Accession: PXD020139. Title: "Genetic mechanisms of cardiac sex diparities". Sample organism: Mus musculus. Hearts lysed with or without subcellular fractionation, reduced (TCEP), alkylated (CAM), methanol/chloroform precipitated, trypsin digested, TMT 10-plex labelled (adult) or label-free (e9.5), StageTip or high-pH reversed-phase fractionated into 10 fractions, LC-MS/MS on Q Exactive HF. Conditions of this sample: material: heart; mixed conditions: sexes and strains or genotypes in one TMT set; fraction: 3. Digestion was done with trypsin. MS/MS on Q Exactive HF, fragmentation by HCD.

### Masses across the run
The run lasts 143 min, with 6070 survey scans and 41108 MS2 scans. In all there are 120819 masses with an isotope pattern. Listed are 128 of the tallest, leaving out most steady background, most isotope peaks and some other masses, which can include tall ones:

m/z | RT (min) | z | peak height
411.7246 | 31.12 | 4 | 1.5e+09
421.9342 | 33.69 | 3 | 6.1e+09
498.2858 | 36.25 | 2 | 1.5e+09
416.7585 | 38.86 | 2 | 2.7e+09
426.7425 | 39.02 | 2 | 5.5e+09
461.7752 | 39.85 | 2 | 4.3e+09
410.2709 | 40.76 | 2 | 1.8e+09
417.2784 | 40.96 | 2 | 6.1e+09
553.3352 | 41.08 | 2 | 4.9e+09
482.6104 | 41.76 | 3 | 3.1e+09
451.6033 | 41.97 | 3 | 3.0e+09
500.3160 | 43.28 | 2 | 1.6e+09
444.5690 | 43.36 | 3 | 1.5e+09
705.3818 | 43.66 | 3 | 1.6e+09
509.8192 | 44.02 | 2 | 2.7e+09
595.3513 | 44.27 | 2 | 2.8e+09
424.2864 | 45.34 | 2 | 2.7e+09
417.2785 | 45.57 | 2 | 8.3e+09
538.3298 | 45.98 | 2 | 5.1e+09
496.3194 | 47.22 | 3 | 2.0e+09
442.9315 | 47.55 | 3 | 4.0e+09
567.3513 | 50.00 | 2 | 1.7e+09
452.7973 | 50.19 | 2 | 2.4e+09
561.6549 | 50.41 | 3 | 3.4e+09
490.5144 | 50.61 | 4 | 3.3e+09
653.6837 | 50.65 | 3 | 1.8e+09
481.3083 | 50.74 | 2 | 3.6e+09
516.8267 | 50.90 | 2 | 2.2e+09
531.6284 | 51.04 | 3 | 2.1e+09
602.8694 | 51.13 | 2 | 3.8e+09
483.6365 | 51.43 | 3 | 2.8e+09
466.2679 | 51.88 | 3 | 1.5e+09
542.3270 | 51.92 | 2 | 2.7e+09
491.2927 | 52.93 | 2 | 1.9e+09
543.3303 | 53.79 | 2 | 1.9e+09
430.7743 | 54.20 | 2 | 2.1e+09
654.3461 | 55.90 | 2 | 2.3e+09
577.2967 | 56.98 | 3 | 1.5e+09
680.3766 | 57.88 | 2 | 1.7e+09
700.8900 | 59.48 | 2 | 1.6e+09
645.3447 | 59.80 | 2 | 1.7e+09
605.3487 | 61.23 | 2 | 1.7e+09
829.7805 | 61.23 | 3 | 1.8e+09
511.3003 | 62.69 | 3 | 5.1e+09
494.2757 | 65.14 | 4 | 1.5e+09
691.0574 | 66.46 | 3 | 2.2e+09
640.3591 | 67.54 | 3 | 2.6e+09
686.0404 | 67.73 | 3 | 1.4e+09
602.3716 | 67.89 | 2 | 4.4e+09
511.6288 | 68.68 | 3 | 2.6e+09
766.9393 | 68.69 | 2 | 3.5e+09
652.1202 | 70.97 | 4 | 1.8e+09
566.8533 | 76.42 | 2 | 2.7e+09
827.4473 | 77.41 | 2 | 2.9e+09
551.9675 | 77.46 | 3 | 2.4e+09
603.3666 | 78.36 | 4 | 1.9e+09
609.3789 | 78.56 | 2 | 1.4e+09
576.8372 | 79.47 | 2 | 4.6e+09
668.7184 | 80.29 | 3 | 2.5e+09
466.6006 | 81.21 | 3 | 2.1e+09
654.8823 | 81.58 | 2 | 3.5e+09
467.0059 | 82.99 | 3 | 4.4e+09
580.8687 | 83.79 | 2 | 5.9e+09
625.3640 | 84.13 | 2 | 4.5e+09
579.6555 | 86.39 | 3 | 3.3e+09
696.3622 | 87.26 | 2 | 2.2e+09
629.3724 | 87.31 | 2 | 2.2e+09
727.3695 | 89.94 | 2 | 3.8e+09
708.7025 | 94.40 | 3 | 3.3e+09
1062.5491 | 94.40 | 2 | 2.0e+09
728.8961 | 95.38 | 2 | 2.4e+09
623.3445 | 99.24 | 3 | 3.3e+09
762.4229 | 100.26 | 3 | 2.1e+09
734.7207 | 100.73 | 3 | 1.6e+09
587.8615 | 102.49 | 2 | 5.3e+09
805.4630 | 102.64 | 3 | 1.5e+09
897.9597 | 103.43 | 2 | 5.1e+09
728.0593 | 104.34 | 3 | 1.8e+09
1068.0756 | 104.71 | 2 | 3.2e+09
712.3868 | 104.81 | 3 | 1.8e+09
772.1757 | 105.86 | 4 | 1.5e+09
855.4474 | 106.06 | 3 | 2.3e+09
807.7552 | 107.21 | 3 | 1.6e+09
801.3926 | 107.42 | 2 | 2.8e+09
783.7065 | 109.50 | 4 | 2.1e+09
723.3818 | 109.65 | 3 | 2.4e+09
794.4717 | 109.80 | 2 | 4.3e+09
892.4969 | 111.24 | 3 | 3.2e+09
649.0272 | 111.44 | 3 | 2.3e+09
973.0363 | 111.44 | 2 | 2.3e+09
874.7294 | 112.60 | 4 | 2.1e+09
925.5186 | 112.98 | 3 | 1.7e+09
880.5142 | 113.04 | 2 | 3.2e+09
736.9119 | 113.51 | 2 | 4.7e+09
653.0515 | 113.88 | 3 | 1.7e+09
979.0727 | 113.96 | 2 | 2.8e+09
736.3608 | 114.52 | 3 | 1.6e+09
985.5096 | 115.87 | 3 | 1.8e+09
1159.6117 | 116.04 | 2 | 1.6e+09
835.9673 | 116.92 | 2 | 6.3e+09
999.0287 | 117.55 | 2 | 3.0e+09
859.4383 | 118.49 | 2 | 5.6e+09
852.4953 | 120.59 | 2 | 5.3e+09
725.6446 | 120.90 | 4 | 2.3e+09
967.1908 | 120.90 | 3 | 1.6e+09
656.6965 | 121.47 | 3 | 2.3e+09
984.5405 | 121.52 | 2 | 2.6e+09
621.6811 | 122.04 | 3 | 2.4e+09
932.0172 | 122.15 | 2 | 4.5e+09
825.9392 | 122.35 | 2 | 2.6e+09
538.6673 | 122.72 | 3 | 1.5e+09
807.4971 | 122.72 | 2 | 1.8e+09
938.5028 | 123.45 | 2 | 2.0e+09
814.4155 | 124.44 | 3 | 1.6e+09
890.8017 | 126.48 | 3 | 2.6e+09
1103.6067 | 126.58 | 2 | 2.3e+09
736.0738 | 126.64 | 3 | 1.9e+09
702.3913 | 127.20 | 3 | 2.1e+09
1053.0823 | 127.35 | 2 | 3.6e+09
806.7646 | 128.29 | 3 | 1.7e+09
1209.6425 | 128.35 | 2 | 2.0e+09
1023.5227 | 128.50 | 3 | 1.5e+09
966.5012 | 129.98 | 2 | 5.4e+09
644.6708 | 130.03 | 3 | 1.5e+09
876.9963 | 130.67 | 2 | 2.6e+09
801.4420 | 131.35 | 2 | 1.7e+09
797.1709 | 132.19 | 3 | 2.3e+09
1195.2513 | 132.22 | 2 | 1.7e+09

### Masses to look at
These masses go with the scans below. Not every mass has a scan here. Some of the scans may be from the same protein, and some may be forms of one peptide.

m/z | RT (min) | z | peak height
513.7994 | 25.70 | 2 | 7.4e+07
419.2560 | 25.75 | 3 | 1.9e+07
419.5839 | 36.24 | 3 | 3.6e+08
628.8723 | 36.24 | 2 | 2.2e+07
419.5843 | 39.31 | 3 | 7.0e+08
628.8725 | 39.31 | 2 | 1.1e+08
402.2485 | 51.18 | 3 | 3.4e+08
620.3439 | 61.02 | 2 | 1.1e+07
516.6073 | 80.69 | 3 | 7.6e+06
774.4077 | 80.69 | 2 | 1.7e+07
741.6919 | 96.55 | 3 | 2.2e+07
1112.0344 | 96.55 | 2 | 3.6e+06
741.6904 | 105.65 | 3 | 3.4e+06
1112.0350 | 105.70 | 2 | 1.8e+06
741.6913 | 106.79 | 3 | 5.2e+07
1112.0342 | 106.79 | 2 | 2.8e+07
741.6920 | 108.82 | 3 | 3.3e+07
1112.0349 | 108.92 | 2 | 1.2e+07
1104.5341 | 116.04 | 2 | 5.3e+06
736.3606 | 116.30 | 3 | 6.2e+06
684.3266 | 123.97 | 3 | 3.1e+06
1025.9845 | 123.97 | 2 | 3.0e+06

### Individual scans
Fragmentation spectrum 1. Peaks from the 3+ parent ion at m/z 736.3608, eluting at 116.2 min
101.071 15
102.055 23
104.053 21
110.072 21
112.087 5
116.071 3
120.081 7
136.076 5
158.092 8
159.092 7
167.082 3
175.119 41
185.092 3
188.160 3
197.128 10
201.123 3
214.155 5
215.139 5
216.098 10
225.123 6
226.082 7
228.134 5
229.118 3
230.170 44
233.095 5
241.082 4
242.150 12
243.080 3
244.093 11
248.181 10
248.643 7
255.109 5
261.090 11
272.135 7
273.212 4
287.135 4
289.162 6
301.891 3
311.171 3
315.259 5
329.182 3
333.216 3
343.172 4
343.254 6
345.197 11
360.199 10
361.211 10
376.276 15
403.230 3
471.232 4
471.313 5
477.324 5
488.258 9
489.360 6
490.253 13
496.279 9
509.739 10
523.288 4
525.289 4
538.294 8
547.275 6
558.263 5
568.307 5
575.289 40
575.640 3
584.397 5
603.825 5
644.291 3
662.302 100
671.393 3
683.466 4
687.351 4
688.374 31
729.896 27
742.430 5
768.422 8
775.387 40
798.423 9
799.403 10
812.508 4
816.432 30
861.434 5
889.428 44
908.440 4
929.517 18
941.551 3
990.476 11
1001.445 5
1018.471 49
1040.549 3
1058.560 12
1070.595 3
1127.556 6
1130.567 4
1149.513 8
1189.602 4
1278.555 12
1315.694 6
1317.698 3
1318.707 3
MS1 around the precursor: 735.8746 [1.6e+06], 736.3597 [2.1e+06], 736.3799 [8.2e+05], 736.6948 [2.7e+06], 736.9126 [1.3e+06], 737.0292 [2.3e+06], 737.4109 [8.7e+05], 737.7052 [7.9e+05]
Marked peaks: y1 175.119 | y2 289.162 | y3 360.199 | y4 488.258 | y5 575.289 | y6 688.374 | y7 816.432 | y8 929.517 | y9 1058.560 | y10 1189.602 | b1 361.211 | b2 490.253 | b3 547.275 | b4 662.302 | b5 775.387 | b6 889.428 | b7 1018.471 | b8 1149.513 | b9 1278.555 | y1-17 158.092 | y2-17 272.135 | y3-17 343.172 | y4-17 471.232 | y5-17 558.263 | y7-18 798.423 | y7-17 799.403 | y9-18 1040.549 | b4-18 644.291 | b7-17 1001.445 | a1 333.216 | a6 861.434 | a7 990.476 | internal LS 201.123 | internal IQ-28 214.155 | internal SQ 216.098 | internal NE-18 226.082 | internal LN 228.134 | internal DL 229.118 | internal EM-28 233.095 | internal IQ 242.150 | internal EM-18 243.080 | internal NE 244.093 | internal EM 261.090 | internal SQA 287.135 | internal QLS-18 311.171 | internal QLS 329.182 | Imm-Q 101.071 | Imm-E 102.055 | Imm-M 104.053 | Imm-R-17 112.087 | whole tag 230.170
Sequence: [TMT6plex]-MEGDLNEMEIQLSQANR, probability 0.99

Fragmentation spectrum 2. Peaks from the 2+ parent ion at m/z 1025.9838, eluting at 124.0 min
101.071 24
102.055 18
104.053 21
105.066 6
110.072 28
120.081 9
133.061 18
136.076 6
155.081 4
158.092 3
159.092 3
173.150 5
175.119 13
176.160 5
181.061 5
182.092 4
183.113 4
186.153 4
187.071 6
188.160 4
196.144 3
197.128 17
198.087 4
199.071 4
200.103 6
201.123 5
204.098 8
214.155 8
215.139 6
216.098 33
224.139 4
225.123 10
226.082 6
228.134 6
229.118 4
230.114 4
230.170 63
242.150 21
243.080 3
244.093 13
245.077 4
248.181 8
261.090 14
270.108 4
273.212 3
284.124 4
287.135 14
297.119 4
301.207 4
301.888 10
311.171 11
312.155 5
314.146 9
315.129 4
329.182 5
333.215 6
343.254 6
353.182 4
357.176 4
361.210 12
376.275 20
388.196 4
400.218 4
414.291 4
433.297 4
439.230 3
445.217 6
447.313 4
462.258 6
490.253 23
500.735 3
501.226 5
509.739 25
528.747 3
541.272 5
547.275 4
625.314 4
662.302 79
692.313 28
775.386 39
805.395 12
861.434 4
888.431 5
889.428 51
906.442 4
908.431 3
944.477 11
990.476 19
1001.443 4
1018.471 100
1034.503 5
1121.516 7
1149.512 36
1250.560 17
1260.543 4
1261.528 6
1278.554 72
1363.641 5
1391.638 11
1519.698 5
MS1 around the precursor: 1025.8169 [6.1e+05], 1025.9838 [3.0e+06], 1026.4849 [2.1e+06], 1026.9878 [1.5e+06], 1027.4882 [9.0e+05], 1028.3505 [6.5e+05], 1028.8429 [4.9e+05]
Against scan 1, this peptide measures about 156.11 Da lighter. Recurring here: scan 1's b2, b3, b4, b5, b6, b7, b8 and b9. Shifted by that mass: that scan's y3 to 204.098 (y2 here).
Marked peaks: y1 133.061 | y2 204.098 | b1 361.210 | b2 490.253 | b3 547.275 | b4 662.302 | b5 775.386 | b6 889.428 | b7 1018.471 | b8 1149.512 | b9 1278.554 | b10 1391.638 | b11 1519.698 | y2-17 187.071 | y3-18 314.146 | y3-17 315.129 | b7-17 1001.443 | b9-18 1260.543 | b9-17 1261.528 | a1 333.215 | a2 462.258 | a6 861.434 | a7 990.476 | a8 1121.516 | a9 1250.560 | a10 1363.641 | internal LS-18 183.113 | internal SQ-18 198.087 | internal QA 200.103 | internal LS 201.123 | internal IQ-28 214.155 | internal SQ 216.098 | internal NE-18 226.082 | internal LN 228.134 | internal DL 229.118 | internal IQ 242.150 | internal EM-18 243.080 | internal NE 244.093 | internal EM 261.090 | internal SQA 287.135 | internal QLS-18 311.171 | internal QLS 329.182 | internal LNE 357.176 | internal LSQA 400.218 | Imm-Q 101.071 | Imm-E 102.055 | Imm-M 104.053 | whole tag 230.170
Sequence: [TMT6plex]-MEGDLNEMEIQLSQAN, probability 0.99

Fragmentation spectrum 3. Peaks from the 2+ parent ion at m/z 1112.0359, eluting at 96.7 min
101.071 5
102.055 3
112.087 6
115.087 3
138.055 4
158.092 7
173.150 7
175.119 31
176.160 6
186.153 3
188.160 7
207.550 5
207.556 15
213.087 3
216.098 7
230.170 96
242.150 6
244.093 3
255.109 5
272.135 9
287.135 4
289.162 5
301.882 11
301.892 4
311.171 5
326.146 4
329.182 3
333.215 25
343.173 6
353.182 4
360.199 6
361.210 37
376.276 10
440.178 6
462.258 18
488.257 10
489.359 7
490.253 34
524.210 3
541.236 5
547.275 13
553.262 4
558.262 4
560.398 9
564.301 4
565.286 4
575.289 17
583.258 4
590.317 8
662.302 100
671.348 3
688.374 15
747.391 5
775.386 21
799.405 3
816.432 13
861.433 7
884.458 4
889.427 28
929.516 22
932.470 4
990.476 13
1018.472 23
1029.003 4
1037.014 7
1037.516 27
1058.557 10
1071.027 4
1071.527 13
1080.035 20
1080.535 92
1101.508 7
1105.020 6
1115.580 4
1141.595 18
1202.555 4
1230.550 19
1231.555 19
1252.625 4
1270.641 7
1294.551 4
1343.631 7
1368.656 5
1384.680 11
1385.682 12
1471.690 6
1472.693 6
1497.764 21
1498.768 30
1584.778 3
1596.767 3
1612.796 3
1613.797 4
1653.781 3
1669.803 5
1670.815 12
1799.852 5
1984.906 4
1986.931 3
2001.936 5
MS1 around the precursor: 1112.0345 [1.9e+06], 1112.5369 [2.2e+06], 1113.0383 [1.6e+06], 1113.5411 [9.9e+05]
Against scan 1, the neutral mass is about 16.00 Da heavier. Recurring here: scan 1's y2, y3, y4, y5, y6, y7, y8 and y9. Moved by the same mass: scan 1's b9 to 1294.551.
Marked peaks: y1 175.119 | y2 289.162 | y3 360.199 | y4 488.257 | y5 575.289 | y6 688.374 | y7 816.432 | y8 929.516 | y9 1058.557 | b1 361.210 | b2 490.253 | b3 547.275 | b4 662.302 | b5 775.386 | b6 889.427 | b7 1018.472 | b9 1294.551 | y1-17 158.092 | y2-17 272.135 | y3-17 343.173 | y5-17 558.262 | y6-17 671.348 | y7-17 799.405 | y10-64 1141.595 | y11-64 1270.641 | y12-64 1384.680 | y13-64 1497.764 | y14-64 1612.796 | y15-64 1669.803 | b8-64 1101.508 | b9-64 1230.550 | b10-64 1343.631 | b11-64 1471.690 | b12-64 1584.778 | a1 333.215 | a2 462.258 | a5 747.391 | a6 861.433 | a7 990.476 | precursor-64^2+ 1080.035 | internal SQA 287.135 | internal QLS-18 311.171 | internal QLS 329.182 | Imm-Q 101.071 | Imm-E 102.055 | Imm-R-17 112.087 | whole tag 230.170 | b9-64 iso1 1231.555 | y12-64 iso1 1385.682 | b11-64 iso1 1472.693 | y13-64 iso1 1498.768 | y14-64 iso1 1613.797
Sequence: [TMT6plex]-MEGDLNEM[Oxidation]EIQLSQANR, probability 0.99

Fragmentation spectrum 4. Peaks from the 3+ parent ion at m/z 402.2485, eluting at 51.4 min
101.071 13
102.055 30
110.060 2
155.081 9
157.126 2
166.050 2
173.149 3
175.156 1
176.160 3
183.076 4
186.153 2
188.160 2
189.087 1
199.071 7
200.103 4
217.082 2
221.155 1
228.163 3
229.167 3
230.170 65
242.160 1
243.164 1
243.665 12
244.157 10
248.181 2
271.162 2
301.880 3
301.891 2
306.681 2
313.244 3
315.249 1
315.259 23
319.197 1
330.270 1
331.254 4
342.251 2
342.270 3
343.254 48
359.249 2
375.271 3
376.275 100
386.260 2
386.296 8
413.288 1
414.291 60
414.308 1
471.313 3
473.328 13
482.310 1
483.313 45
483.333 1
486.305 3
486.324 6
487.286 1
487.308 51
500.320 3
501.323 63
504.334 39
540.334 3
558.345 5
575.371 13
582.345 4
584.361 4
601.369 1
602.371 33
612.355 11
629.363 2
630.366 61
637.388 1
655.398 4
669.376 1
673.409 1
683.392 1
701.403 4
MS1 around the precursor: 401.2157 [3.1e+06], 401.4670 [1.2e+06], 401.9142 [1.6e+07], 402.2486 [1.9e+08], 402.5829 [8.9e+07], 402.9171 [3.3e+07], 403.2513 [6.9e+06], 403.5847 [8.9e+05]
Marked peaks: y1 376.275 | y2 504.334 | y3 575.371 | b1 343.254 | b2 414.291 | b3 501.323 | b4 630.366 | b5 701.403 | y1-17 359.249 | y2-18 486.324 | y2-17 487.308 | y2-17^2+ 244.157 | y3-17 558.345 | b3-18 483.313 | b4-18 612.355 | b5-18 683.392 | a1 315.259 | a2 386.296 | a3 473.328 | a4 602.371 | a5 673.409 | internal SE-28 189.087 | internal SE-18 199.071 | internal AQ 200.103 | internal SE 217.082 | Imm-Q 101.071 | Imm-E 102.055 | whole tag 230.170
Sequence: [TMT6plex]-IASEAQK[TMT6plex], probability 0.65 or [TMT6plex]-LASEAQK[TMT6plex], probability 0.35
Leucine and isoleucine cannot be told apart here.

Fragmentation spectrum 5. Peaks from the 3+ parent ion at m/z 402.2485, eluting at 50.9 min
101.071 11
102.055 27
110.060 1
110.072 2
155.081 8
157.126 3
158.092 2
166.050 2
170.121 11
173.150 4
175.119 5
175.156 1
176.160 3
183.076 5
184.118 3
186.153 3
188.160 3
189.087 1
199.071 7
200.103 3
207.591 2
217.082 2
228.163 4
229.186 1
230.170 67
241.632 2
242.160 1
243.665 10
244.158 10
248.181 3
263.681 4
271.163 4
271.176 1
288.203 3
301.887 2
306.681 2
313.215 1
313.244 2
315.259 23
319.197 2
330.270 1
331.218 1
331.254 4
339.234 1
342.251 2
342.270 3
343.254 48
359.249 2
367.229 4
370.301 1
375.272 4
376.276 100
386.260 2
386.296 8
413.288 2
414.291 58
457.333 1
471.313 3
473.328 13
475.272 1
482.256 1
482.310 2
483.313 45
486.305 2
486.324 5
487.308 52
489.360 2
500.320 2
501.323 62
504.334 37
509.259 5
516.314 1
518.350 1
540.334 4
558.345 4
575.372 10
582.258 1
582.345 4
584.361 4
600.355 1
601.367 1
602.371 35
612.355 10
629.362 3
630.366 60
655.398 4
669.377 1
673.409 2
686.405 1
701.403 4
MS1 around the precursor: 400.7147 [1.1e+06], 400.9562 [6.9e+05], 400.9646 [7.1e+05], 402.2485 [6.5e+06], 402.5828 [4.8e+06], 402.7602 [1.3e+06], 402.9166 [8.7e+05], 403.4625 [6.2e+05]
Marked peaks: y1 376.276 | y2 504.334 | y3 575.372 | b1 343.254 | b2 414.291 | b3 501.323 | b4 630.366 | b5 701.403 | y1-17 359.249 | y2-18 486.324 | y2-17 487.308 | y2-17^2+ 244.158 | y3-17 558.345 | y4-18 686.405 | b3-18 483.313 | b4-18 612.355 | a1 315.259 | a2 386.296 | a3 473.328 | a4 602.371 | a5 673.409 | internal SE-28 189.087 | internal SE-18 199.071 | internal AQ 200.103 | internal SE 217.082 | Imm-Q 101.071 | Imm-E 102.055 | whole tag 230.170
Sequence: [TMT6plex]-IASEAQK[TMT6plex], probability 0.65 or [TMT6plex]-LASEAQK[TMT6plex], probability 0.35
Leucine and isoleucine cannot be told apart here.

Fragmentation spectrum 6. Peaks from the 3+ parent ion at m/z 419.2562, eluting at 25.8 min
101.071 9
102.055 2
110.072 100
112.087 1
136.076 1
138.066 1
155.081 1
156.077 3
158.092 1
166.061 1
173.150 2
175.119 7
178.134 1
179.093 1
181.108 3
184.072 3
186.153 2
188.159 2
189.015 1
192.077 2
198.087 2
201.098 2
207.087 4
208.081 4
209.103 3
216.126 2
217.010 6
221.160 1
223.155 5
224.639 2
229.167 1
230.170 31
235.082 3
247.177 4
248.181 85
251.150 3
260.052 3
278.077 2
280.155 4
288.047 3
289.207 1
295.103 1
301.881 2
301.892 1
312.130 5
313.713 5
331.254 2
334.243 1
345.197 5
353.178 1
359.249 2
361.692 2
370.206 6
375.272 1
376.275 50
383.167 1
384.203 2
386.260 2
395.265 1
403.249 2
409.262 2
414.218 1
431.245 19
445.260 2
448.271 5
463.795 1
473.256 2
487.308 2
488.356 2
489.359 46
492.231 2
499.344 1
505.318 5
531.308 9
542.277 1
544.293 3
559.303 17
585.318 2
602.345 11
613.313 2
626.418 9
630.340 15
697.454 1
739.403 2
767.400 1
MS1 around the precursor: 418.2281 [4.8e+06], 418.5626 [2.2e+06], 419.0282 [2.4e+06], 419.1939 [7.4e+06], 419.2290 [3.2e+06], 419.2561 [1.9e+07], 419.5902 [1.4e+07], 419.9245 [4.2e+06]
Marked peaks: y1 376.275 | y2 489.359 | y3 626.418 | y3^2+ 313.713 | y4 697.454 | b2 431.245 | b3 559.303 | b4 630.340 | b5 767.400 | b5^2+ 384.203 | y1-17 359.249 | b2-17 414.218 | b3-17 542.277 | b4-17 613.313 | a2 403.249 | a3 531.308 | a4 602.345 | a5 739.403 | internal AH-28 181.108 | internal AH 209.103 | internal HL-28 223.155 | internal HL 251.150 | Imm-Q 101.071 | Imm-H 110.072 | whole tag 230.170
Sequence: [TMT6plex]-NSQAHLK[TMT6plex], probability 0.98

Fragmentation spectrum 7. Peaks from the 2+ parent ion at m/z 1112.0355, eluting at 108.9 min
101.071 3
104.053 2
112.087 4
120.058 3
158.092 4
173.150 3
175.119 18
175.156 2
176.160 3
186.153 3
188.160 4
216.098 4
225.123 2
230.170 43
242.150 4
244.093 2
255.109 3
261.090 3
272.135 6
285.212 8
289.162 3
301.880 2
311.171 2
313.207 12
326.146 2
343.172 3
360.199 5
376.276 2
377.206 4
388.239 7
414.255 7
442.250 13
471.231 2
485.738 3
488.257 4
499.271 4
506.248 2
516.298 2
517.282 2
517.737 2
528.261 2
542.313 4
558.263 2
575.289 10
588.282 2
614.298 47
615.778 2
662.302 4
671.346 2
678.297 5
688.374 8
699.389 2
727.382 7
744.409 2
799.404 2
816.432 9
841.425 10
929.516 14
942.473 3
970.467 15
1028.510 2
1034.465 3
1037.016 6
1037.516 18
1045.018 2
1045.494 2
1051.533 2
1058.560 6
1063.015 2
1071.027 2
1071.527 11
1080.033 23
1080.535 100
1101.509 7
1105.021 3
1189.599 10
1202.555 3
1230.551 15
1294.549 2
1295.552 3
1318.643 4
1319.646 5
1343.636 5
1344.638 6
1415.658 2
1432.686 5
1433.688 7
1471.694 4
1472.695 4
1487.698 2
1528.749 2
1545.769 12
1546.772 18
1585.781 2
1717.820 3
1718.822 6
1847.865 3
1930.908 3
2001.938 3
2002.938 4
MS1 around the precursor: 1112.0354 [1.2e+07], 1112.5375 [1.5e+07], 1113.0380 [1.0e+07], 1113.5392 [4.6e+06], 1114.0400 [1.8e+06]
The same precursor as scan 3, but 12 min later. A modification may sit on another residue here, which would move the fragments between the two sites. The peaks in common include that scan's y2, y3, y4, y5, y6, y7, y8 and y9.
Marked peaks: y1 175.119 | y2 289.162 | y3 360.199 | y4 488.257 | y5 575.289 | y6 688.374 | y7 816.432 | y8 929.516 | y9 1058.560 | y10 1189.599 | y11 1318.643 | y12 1432.686 | y13 1545.769 | y15 1717.820 | b1 377.206 | b2 506.248 | b4 678.297 | b7 1034.465 | b9 1294.549 | y1-17 158.092 | y2-17 272.135 | y3-17 343.172 | y4-17 471.231 | y5-17 558.263 | y6-17 671.346 | y7-17 799.404 | y12-17 1415.658 | y13-17 1528.749 | b2-64 442.250 | b3-64 499.271 | b4-64 614.298 | b5-64 727.382 | b6-64 841.425 | b7-64 970.467 | b8-64 1101.509 | b9-64 1230.551 | b10-64 1343.636 | b11-64 1471.694 | precursor-64^2+ 1080.033 | Imm-Q 101.071 | Imm-M 104.053 | Imm-R-17 112.087 | whole tag 230.170 | b9 iso1 1295.552 | y11 iso1 1319.646 | b10-64 iso1 1344.638 | y12 iso1 1433.688 | b11-64 iso1 1472.695 | y13 iso1 1546.772
Sequence: [TMT6plex]-M[Oxidation]EGDLNEMEIQLSQANR, probability 0.99

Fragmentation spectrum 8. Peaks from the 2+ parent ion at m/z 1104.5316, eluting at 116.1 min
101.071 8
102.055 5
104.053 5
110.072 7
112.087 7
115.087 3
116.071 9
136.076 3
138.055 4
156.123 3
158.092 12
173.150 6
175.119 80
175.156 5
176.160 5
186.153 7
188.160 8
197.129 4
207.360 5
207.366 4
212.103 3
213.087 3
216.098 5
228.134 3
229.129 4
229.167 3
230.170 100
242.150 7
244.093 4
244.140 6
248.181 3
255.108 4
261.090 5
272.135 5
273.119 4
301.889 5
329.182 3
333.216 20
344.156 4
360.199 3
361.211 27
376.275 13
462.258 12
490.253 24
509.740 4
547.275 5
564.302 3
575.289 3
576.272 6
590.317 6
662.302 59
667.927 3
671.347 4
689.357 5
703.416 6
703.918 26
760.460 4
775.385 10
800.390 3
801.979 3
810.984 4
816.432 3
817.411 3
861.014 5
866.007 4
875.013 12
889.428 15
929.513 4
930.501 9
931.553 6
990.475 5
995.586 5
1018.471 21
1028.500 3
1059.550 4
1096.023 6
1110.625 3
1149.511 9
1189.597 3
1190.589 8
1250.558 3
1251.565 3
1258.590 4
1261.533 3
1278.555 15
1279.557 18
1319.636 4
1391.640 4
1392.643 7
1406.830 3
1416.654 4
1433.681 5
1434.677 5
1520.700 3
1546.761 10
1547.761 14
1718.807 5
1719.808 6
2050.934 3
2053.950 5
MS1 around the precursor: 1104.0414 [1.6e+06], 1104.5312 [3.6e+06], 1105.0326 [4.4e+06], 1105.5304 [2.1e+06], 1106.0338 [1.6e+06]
Relative to scan 1, this peptide measures about 0.99 Da heavier. The peaks in common include scan 1's b3, b4, b5, b6, b7, b8, b9 and y1. Shifted by that mass: scan 1's y5 to 576.272, y6 to 689.357, y7 to 817.411, y8 to 930.501, y9 to 1059.550.
Marked peaks: y1 175.119 | y5 576.272 | y6 689.357 | y7 817.411 | y8 930.501 | y9 1059.550 | y10 1190.589 | y11 1319.636 | y12 1433.681 | y13 1546.761 | y15 1718.807 | b1 361.211 | b2 490.253 | b3 547.275 | b4 662.302 | b5 775.385 | b6 889.428 | b7 1018.471 | b8 1149.511 | b9 1278.555 | b10 1391.640 | b13 1719.808 | y1-17 158.092 | y2-18 272.135 | y2-17 273.119 | y3-17 344.156 | y6-18 671.347 | y7-17 800.390 | y12-17 1416.654 | b9-17 1261.533 | a1 333.216 | a2 462.258 | a7 990.475 | a9 1250.558 | precursor-17^2+ 1096.023 | internal SQ 216.098 | internal LN 228.134 | internal IQ 242.150 | internal NE 244.093 | internal EM 261.090 | internal QLS 329.182 | Imm-Q 101.071 | Imm-E 102.055 | Imm-M 104.053 | Imm-R-17 112.087 | whole tag 230.170 | a9 iso1 1251.565 | b9 iso1 1279.557 | y12 iso1 1434.677 | y13 iso1 1547.761
Sequence: [TMT6plex]-MEGDLNEMEIQLSQAN[Deamidated]R, probability 0.95

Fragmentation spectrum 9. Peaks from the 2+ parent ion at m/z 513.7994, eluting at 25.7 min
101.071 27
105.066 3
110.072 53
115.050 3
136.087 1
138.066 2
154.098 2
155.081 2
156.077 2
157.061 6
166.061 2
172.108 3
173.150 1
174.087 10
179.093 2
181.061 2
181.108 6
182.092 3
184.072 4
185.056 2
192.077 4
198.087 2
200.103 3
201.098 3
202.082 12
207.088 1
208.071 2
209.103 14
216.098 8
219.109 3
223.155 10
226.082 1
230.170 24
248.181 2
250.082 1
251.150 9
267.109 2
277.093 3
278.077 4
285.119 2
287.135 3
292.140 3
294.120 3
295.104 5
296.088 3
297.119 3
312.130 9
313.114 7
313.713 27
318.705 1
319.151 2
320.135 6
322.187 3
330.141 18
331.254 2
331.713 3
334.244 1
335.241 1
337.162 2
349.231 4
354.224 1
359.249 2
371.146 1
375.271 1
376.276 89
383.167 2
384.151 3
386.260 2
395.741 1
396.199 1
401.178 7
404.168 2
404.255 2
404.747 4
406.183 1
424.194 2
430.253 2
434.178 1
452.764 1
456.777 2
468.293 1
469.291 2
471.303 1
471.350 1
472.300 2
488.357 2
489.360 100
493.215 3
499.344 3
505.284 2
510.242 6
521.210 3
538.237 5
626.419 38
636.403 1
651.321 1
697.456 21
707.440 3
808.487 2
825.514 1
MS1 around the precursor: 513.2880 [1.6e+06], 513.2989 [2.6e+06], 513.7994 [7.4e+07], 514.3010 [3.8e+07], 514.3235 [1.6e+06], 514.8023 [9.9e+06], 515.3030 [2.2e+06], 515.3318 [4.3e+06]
Compared with scan 6, this peptide measures about 229.16 Da lighter. Shared peaks include scan 6's y1, y2, y3 and y4. Moved by the same mass: scan 6's b2 to 202.082, b3 to 330.141, b4 to 401.178, b5 to 538.237.
Marked peaks: y1 376.276 | y2 489.360 | y3 626.419 | y4 697.456 | y4^2+ 349.231 | y5 825.514 | y6^2+ 456.777 | b2 202.082 | b3 330.141 | b4 401.178 | b5 538.237 | b6 651.321 | y1-17 359.249 | y2-18 471.350 | y5-17 808.487 | y5-17^2+ 404.747 | b2-18 184.072 | b2-17 185.056 | b3-18 312.130 | b3-17 313.114 | b4-18 383.167 | b4-17 384.151 | b5-17 521.210 | a2 174.087 | a5 510.242 | precursor-17^2+ 505.284 | internal QA-28 172.108 | internal AH-28 181.108 | internal SQ-18 198.087 | internal QA 200.103 | internal AH 209.103 | internal SQ 216.098 | internal HL-28 223.155 | internal HL 251.150 | internal SQA 287.135 | internal AHL 322.187 | internal QAH 337.162 | internal SQAH 424.194 | Imm-Q 101.071 | Imm-H 110.072 | whole tag 230.170
Sequence: NSQAHLK[TMT6plex], probability 0.99

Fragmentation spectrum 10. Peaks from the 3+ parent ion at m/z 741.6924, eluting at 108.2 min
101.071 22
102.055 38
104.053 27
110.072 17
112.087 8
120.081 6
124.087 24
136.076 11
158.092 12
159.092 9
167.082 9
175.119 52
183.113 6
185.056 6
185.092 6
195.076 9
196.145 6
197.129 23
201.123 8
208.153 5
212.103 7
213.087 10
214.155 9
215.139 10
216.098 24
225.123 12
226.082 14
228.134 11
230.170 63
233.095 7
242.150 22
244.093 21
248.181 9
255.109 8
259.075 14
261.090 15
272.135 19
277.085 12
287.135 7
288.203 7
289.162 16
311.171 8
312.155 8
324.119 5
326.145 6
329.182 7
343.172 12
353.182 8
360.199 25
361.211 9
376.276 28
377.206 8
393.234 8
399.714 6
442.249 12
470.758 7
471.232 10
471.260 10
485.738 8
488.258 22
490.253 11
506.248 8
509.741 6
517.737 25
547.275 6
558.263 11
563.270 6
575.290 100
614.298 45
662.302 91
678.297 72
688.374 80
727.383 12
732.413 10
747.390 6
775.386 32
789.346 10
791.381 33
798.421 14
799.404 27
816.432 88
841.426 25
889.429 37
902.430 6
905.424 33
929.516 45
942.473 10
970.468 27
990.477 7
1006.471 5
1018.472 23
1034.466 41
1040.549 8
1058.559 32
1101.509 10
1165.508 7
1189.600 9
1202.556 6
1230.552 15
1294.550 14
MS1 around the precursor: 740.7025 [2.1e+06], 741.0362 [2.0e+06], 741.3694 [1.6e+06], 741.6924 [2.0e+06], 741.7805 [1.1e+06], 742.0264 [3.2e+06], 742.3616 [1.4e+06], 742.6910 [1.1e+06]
The same neutral mass as scan 7, in a different charge state. The peaks in common include scan 7's y3, y4, y5, y6, y7, y8, y9 and y10.
Marked peaks: y1 175.119 | y2 289.162 | y3 360.199 | y4 488.258 | y5 575.290 | y6 688.374 | y7 816.432 | y8 929.516 | y9 1058.559 | y10 1189.600 | b1 377.206 | b2 506.248 | b3 563.270 | b4 678.297 | b5 791.381 | b6 905.424 | b7 1034.466 | b8 1165.508 | b9 1294.550 | y1-17 158.092 | y2-17 272.135 | y3-17 343.172 | y4-17 471.232 | y5-17 558.263 | y7-18 798.421 | y7-17 799.404 | y7-18^2+ 399.714 | y9-18 1040.549 | b2-64 442.249 | b4-64 614.298 | b5-64 727.383 | b6-64 841.426 | b7-64 970.468 | b8-64 1101.509 | b9-64 1230.552 | a7 1006.471 | internal LS-18 183.113 | internal LS 201.123 | internal IQ-28 214.155 | internal SQ 216.098 | internal NE-18 226.082 | internal LN 228.134 | internal EM-28 233.095 | internal IQ 242.150 | internal NE 244.093 | internal EM 261.090 | internal SQA 287.135 | internal QLS-18 311.171 | internal QLS 329.182 | Imm-Q 101.071 | Imm-E 102.055 | Imm-M 104.053 | Imm-R-17 112.087 | whole tag 230.170
Sequence: [TMT6plex]-M[Oxidation]EGDLNEMEIQLSQANR, probability 0.95

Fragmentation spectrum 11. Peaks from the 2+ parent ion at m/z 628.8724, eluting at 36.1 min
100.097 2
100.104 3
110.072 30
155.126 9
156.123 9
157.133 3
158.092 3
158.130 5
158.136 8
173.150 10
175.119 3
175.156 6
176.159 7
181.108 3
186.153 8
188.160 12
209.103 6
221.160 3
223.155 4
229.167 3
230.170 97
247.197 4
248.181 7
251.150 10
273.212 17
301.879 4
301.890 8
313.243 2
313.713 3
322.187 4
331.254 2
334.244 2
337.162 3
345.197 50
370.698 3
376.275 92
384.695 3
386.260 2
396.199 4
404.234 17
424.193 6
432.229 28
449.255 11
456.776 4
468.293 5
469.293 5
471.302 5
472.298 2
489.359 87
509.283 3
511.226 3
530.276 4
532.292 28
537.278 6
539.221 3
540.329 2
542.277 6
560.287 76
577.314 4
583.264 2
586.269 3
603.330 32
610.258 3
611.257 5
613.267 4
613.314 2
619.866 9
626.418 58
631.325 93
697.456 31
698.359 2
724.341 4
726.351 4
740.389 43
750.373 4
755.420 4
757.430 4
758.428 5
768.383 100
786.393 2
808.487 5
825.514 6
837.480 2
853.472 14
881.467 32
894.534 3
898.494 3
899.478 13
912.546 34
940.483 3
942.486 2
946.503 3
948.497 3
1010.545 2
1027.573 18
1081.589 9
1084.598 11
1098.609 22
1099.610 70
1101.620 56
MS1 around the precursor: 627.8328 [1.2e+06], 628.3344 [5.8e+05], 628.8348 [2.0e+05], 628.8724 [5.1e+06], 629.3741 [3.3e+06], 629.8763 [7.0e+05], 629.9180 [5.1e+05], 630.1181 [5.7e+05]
Relative to scan 6, the neutral mass is about 0.98 Da heavier. Shared peaks include scan 6's y1, y2, y3 and y4. Shifted by that mass, divided by the ion's charge: that scan's b2 to 432.229, b3 to 560.287, b4 to 631.325, b5 to 768.383, b5^2+ to 384.695.
Marked peaks: y1 376.275 | y2 489.359 | y3 626.418 | y4 697.456 | y5 825.514 | y6 912.546 | y6^2+ 456.776 | b1 345.197 | b2 432.229 | b3 560.287 | b4 631.325 | b5 768.383 | b5^2+ 384.695 | b6 881.467 | y5-17 808.487 | y6-18 894.534 | b3-18 542.277 | b4-18 613.314 | b5-18 750.373 | a2 404.234 | a3 532.292 | a4 603.330 | a5 740.389 | a6 853.472 | precursor-18^2+ 619.866 | internal AH-28 181.108 | internal AH 209.103 | internal HL-28 223.155 | internal HL 251.150 | internal AHL 322.187 | internal QAH 337.162 | internal SQAH 424.193 | Imm-H 110.072 | whole tag 230.170
Sequence: [TMT6plex]-N[Deamidated]SQAHLK[TMT6plex], probability 0.99

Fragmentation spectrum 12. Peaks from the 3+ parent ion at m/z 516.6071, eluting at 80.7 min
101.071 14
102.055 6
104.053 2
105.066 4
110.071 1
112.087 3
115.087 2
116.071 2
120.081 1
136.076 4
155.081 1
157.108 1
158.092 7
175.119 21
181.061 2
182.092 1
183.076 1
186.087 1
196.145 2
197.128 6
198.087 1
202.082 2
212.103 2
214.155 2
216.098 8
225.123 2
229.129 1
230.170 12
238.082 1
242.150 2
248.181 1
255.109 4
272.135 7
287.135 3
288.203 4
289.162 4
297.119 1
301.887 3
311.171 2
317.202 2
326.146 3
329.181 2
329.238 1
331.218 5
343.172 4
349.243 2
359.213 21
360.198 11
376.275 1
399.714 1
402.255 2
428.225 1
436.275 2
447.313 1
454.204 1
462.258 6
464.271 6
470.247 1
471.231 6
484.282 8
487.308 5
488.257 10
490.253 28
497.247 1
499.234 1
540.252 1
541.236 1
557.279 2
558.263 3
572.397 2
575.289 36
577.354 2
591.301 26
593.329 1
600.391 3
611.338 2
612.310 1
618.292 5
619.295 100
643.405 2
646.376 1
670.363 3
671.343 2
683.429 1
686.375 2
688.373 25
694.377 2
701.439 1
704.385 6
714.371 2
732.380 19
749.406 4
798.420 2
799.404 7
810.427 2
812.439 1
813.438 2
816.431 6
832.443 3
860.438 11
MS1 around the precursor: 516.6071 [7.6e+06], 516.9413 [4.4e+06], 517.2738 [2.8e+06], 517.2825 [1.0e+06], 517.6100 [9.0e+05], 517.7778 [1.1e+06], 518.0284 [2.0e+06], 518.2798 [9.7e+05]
Relative to scan 1, the neutral mass is about 659.26 Da lighter. The peaks in common include scan 1's y1, y2, y3, y4, y5, y6 and y7. Moved by the same mass: that scan's b7 to 359.213 (b1 here), b8 to 490.253 (b2 here), b9 to 619.295 (b3 here).
Marked peaks: y1 175.119 | y2 289.162 | y3 360.198 | y4 488.257 | y5 575.289 | y6 688.373 | y7 816.431 | b1 359.213 | b2 490.253 | b3 619.295 | b4 732.380 | b5 860.438 | y1-18 157.108 | y1-17 158.092 | y2-17 272.135 | y3-17 343.172 | y4-18 470.247 | y4-17 471.231 | y5-18 557.279 | y5-17 558.263 | y6-18 670.363 | y6-17 671.343 | y7-18 798.420 | y7-17 799.404 | y7-18^2+ 399.714 | b4-18 714.371 | a1 331.218 | a2 462.258 | a3 591.301 | a4 704.385 | a5 832.443 | internal AN 186.087 | internal SQ-18 198.087 | internal IQ-28 214.155 | internal SQ 216.098 | internal IQ 242.150 | internal SQA 287.135 | internal QLS-18 311.171 | internal QLS 329.181 | Imm-Q 101.071 | Imm-E 102.055 | Imm-M 104.053 | Imm-R-17 112.087 | whole tag 230.170
Sequence: [TMT6plex]-EMEIQLSQANR, probability 0.99

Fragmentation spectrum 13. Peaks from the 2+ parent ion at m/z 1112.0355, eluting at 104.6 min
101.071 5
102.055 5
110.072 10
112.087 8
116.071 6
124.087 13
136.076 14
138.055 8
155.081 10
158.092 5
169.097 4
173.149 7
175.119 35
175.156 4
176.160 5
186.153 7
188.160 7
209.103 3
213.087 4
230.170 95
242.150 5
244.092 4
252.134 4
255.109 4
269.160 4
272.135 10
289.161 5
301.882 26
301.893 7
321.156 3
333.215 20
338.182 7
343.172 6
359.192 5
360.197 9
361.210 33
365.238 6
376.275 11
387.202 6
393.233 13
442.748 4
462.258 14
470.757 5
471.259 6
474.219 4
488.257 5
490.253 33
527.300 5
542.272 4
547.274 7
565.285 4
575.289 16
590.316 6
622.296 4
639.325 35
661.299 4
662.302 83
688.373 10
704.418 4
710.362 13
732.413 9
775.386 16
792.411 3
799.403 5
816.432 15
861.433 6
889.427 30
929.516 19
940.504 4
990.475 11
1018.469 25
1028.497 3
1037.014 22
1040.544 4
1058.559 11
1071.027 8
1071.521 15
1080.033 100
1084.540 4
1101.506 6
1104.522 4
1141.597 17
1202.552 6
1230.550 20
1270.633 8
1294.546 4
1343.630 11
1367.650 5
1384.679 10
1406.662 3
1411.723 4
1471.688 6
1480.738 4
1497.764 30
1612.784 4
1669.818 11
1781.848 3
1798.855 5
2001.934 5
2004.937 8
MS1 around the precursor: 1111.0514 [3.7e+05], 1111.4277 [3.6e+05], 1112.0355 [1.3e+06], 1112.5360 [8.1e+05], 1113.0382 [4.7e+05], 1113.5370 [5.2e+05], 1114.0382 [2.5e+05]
Same precursor as scan 7, but 4 min earlier. A modification may sit on another residue here, which would move the fragments between the two sites. The peaks in common include that scan's y2, y3, y4, y5, y6, y7, y8 and y9.
Marked peaks: y1 175.119 | y2 289.161 | y3 360.197 | y4 488.257 | y5 575.289 | y6 688.373 | y7 816.432 | y8 929.516 | y9 1058.559 | b1 361.210 | b2 490.253 | b3 547.274 | b4 662.302 | b5 775.386 | b6 889.427 | b7 1018.469 | b9 1294.546 | y1-17 158.092 | y2-17 272.135 | y3-17 343.172 | y7-17 799.403 | y9-18 1040.544 | y10-64 1141.597 | y11-64 1270.633 | y12-64 1384.679 | y13-64 1497.764 | y14-64 1612.784 | y15-64 1669.818 | y16-64 1798.855 | b8-64 1101.506 | b9-64 1230.550 | b10-64 1343.630 | b11-64 1471.688 | a1 333.215 | a2 462.258 | a6 861.433 | a7 990.475 | precursor-64^2+ 1080.033 | Imm-Q 101.071 | Imm-E 102.055 | Imm-R-17 112.087 | whole tag 230.170
Sequence: [TMT6plex]-MEGDLNEM[Oxidation]EIQLSQANR, probability 0.99

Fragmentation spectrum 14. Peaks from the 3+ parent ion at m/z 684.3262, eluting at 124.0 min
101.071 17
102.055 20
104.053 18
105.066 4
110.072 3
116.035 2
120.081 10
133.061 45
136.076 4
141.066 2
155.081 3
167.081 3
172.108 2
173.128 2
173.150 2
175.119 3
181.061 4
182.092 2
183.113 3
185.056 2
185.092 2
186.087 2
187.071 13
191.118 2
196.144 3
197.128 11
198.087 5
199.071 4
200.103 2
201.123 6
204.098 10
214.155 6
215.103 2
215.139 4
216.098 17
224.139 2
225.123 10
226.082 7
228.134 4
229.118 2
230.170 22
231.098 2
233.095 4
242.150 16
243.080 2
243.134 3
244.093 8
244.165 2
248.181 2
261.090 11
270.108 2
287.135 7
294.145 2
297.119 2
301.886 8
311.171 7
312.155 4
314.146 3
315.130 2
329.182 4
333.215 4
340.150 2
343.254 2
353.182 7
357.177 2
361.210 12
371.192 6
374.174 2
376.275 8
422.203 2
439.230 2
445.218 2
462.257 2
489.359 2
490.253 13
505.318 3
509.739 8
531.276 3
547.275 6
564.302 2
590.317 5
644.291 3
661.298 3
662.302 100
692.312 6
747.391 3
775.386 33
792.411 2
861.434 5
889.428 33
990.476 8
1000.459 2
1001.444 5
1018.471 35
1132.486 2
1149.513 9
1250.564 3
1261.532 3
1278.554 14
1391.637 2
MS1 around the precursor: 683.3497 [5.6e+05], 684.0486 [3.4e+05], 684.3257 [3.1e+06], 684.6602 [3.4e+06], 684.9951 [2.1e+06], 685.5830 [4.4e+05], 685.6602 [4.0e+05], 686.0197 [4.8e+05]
The same neutral mass as scan 2, in a different charge state and at about the same time. The peaks in common include scan 2's b5, b6, b7, b8, b9, b10, y1 and y2.
Marked peaks: y1 133.061 | y2 204.098 | b1 361.210 | b2 490.253 | b3 547.275 | b4 662.302 | b5 775.386 | b6 889.428 | b7 1018.471 | b8 1149.513 | b9 1278.554 | b10 1391.637 | y1-17 116.035 | y2-18 186.087 | y2-17 187.071 | y3-18 314.146 | y3-17 315.130 | b4-18 644.291 | b7-18 1000.459 | b7-17 1001.444 | b8-17 1132.486 | b9-17 1261.532 | a1 333.215 | a2 462.257 | a5 747.391 | a6 861.434 | a7 990.476 | a9 1250.564 | internal QA-28 172.108 | internal LS-28 173.128 | internal LS-18 183.113 | internal SQ-18 198.087 | internal QA 200.103 | internal LS 201.123 | internal IQ-28 214.155 | internal EI-28 215.139 | internal SQ 216.098 | internal EI-18 225.123 | internal NE-18 226.082 | internal LN 228.134 | internal DL 229.118 | internal EM-28 233.095 | internal IQ 242.150 | internal EM-18 243.080 | internal EI 243.134 | internal NE 244.093 | internal EM 261.090 | internal SQA 287.135 | internal QLS-18 311.171 | internal QLS 329.182 | internal EIQ-18 353.182 | internal LNE 357.177 | internal EIQ 371.192 | internal MEI 374.174 | Imm-Q 101.071 | Imm-E 102.055 | Imm-M 104.053 | whole tag 230.170
Sequence: [TMT6plex]-MEGDLNEMEIQLSQAN, probability 0.99

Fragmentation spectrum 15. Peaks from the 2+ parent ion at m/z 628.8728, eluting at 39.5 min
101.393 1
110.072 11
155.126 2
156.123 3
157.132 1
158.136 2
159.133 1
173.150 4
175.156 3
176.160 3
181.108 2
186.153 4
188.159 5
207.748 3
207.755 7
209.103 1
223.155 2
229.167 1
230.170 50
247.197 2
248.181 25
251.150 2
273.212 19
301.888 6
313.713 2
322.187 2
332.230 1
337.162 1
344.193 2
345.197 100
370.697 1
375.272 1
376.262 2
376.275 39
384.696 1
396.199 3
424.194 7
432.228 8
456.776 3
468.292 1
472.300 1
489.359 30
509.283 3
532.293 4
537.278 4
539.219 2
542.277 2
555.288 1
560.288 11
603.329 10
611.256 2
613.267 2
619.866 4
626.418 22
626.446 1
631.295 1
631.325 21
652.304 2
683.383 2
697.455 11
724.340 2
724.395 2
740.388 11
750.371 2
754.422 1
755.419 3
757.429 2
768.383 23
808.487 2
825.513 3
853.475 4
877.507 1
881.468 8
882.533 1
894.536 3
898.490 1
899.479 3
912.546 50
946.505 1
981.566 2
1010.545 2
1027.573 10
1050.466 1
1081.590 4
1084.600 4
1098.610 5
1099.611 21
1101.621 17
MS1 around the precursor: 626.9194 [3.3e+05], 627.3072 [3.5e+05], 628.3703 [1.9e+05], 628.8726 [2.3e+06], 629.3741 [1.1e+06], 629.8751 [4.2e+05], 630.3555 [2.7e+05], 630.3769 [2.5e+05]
The same precursor as scan 11, but 3 min later. The peaks in common include that scan's b6, y1, y2, y3, y4, y5, y6 and y6^2+.
Marked peaks: y1 376.275 | y2 489.359 | y3 626.418 | y4 697.455 | y5 825.513 | y6 912.546 | y6^2+ 456.776 | b1 345.197 | b2 432.228 | b3 560.288 | b4 631.325 | b5 768.383 | b5^2+ 384.696 | b6 881.468 | y5-17 808.487 | y6-18 894.536 | b3-18 542.277 | b5-18 750.371 | a3 532.293 | a4 603.329 | a5 740.388 | a6 853.475 | precursor-18^2+ 619.866 | internal AH-28 181.108 | internal AH 209.103 | internal HL-28 223.155 | internal HL 251.150 | internal AHL 322.187 | internal QAH 337.162 | internal SQAH 424.194 | Imm-H 110.072 | whole tag 230.170
Sequence: [TMT6plex]-N[Deamidated]SQAHLK[TMT6plex], probability 0.99

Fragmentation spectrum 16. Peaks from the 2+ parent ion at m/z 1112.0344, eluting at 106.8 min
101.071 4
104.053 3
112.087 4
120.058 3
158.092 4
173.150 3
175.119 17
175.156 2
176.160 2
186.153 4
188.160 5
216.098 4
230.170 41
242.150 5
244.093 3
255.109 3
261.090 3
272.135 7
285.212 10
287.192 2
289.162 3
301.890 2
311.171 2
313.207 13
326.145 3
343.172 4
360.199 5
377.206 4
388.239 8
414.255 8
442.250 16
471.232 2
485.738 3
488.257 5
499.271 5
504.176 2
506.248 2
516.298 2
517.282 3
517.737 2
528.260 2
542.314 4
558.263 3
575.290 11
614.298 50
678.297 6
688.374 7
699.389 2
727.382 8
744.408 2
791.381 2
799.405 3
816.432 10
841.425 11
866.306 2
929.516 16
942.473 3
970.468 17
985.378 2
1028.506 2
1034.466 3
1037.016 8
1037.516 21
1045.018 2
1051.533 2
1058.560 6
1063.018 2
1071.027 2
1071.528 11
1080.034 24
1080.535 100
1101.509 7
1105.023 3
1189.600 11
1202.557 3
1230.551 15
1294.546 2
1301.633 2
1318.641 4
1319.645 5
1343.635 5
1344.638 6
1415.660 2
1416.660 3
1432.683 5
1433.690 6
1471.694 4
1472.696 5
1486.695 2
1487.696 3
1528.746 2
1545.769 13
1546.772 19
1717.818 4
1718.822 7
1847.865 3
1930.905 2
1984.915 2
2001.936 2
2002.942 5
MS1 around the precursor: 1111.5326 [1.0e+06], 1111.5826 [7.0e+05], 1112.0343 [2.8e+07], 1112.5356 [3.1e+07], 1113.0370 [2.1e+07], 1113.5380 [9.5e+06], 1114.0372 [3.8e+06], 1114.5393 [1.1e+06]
The same neutral mass as scan 10, at another charge. Recurring here: scan 10's y3, y4, y5, y6, y7, y8, y9 and y10.
Marked peaks: y1 175.119 | y2 289.162 | y3 360.199 | y4 488.257 | y5 575.290 | y6 688.374 | y7 816.432 | y8 929.516 | y9 1058.560 | y10 1189.600 | y11 1318.641 | y12 1432.683 | y13 1545.769 | y15 1717.818 | b1 377.206 | b2 506.248 | b4 678.297 | b5 791.381 | b7 1034.466 | b9 1294.546 | y1-17 158.092 | y2-17 272.135 | y3-17 343.172 | y4-17 471.232 | y5-17 558.263 | y7-17 799.405 | y12-17 1415.660 | y13-17 1528.746 | b2-64 442.250 | b3-64 499.271 | b4-64 614.298 | b5-64 727.382 | b6-64 841.425 | b7-64 970.468 | b8-64 1101.509 | b9-64 1230.551 | b10-64 1343.635 | b11-64 1471.694 | precursor-64^2+ 1080.034 | internal NEME 504.176 | Imm-Q 101.071 | Imm-M 104.053 | Imm-R-17 112.087 | whole tag 230.170 | y11 iso1 1319.645 | b10-64 iso1 1344.638 | y12-17 iso1 1416.660 | y12 iso1 1433.690 | b11-64 iso1 1472.696 | y13 iso1 1546.772 | y15 iso1 1718.822
Sequence: [TMT6plex]-M[Oxidation]EGDLNEMEIQLSQANR, probability 0.99

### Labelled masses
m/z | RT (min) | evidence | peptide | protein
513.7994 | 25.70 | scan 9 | NSQAHLK[TMT6plex] | Myh6
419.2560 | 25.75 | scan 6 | [TMT6plex]-NSQAHLK[TMT6plex] | Myh6
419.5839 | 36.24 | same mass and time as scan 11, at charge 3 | [TMT6plex]-N[Deamidated]SQAHLK[TMT6plex] | Myh6
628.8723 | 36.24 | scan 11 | [TMT6plex]-N[Deamidated]SQAHLK[TMT6plex] | Myh6
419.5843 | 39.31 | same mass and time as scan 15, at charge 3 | [TMT6plex]-N[Deamidated]SQAHLK[TMT6plex] | Myh6
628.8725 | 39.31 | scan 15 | [TMT6plex]-N[Deamidated]SQAHLK[TMT6plex] | Myh6
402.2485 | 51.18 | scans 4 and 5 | [TMT6plex]-IASEAQK[TMT6plex] (I or L uncertain) | Myh6 (or a close relative)
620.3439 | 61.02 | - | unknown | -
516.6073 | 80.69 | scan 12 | [TMT6plex]-EMEIQLSQANR | Myh6
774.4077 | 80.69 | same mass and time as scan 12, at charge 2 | [TMT6plex]-EMEIQLSQANR | Myh6
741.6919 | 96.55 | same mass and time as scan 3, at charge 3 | [TMT6plex]-MEGDLNEM[Oxidation]EIQLSQANR | Myh6
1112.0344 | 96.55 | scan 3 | [TMT6plex]-MEGDLNEM[Oxidation]EIQLSQANR | Myh6
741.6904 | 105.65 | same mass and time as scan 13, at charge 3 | [TMT6plex]-MEGDLNEM[Oxidation]EIQLSQANR | Myh6
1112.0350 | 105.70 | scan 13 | [TMT6plex]-MEGDLNEM[Oxidation]EIQLSQANR | Myh6
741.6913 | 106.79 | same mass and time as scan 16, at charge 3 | [TMT6plex]-M[Oxidation]EGDLNEMEIQLSQANR | Myh6
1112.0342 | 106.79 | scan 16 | [TMT6plex]-M[Oxidation]EGDLNEMEIQLSQANR | Myh6
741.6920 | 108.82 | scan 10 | [TMT6plex]-M[Oxidation]EGDLNEMEIQLSQANR | Myh6
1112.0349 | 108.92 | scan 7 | [TMT6plex]-M[Oxidation]EGDLNEMEIQLSQANR | Myh6
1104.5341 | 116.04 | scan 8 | [TMT6plex]-MEGDLNEMEIQLSQAN[Deamidated]R | Myh6
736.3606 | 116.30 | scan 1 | [TMT6plex]-MEGDLNEMEIQLSQANR | Myh6
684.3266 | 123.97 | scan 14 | [TMT6plex]-MEGDLNEMEIQLSQAN | Myh6
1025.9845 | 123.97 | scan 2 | [TMT6plex]-MEGDLNEMEIQLSQAN | Myh6

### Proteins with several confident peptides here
- Scans 1, 2, 3, 4, 5, 6, 7, 8, 9, 10, 11, 12, 13, 14, 15 and 16: 5 peptides of Myosin-6 (Myh6, Q02566). These scans cover residues 1620-1643 and 1647-1653 of its 1938 residues. 1 of the peptides could also come from a close relative.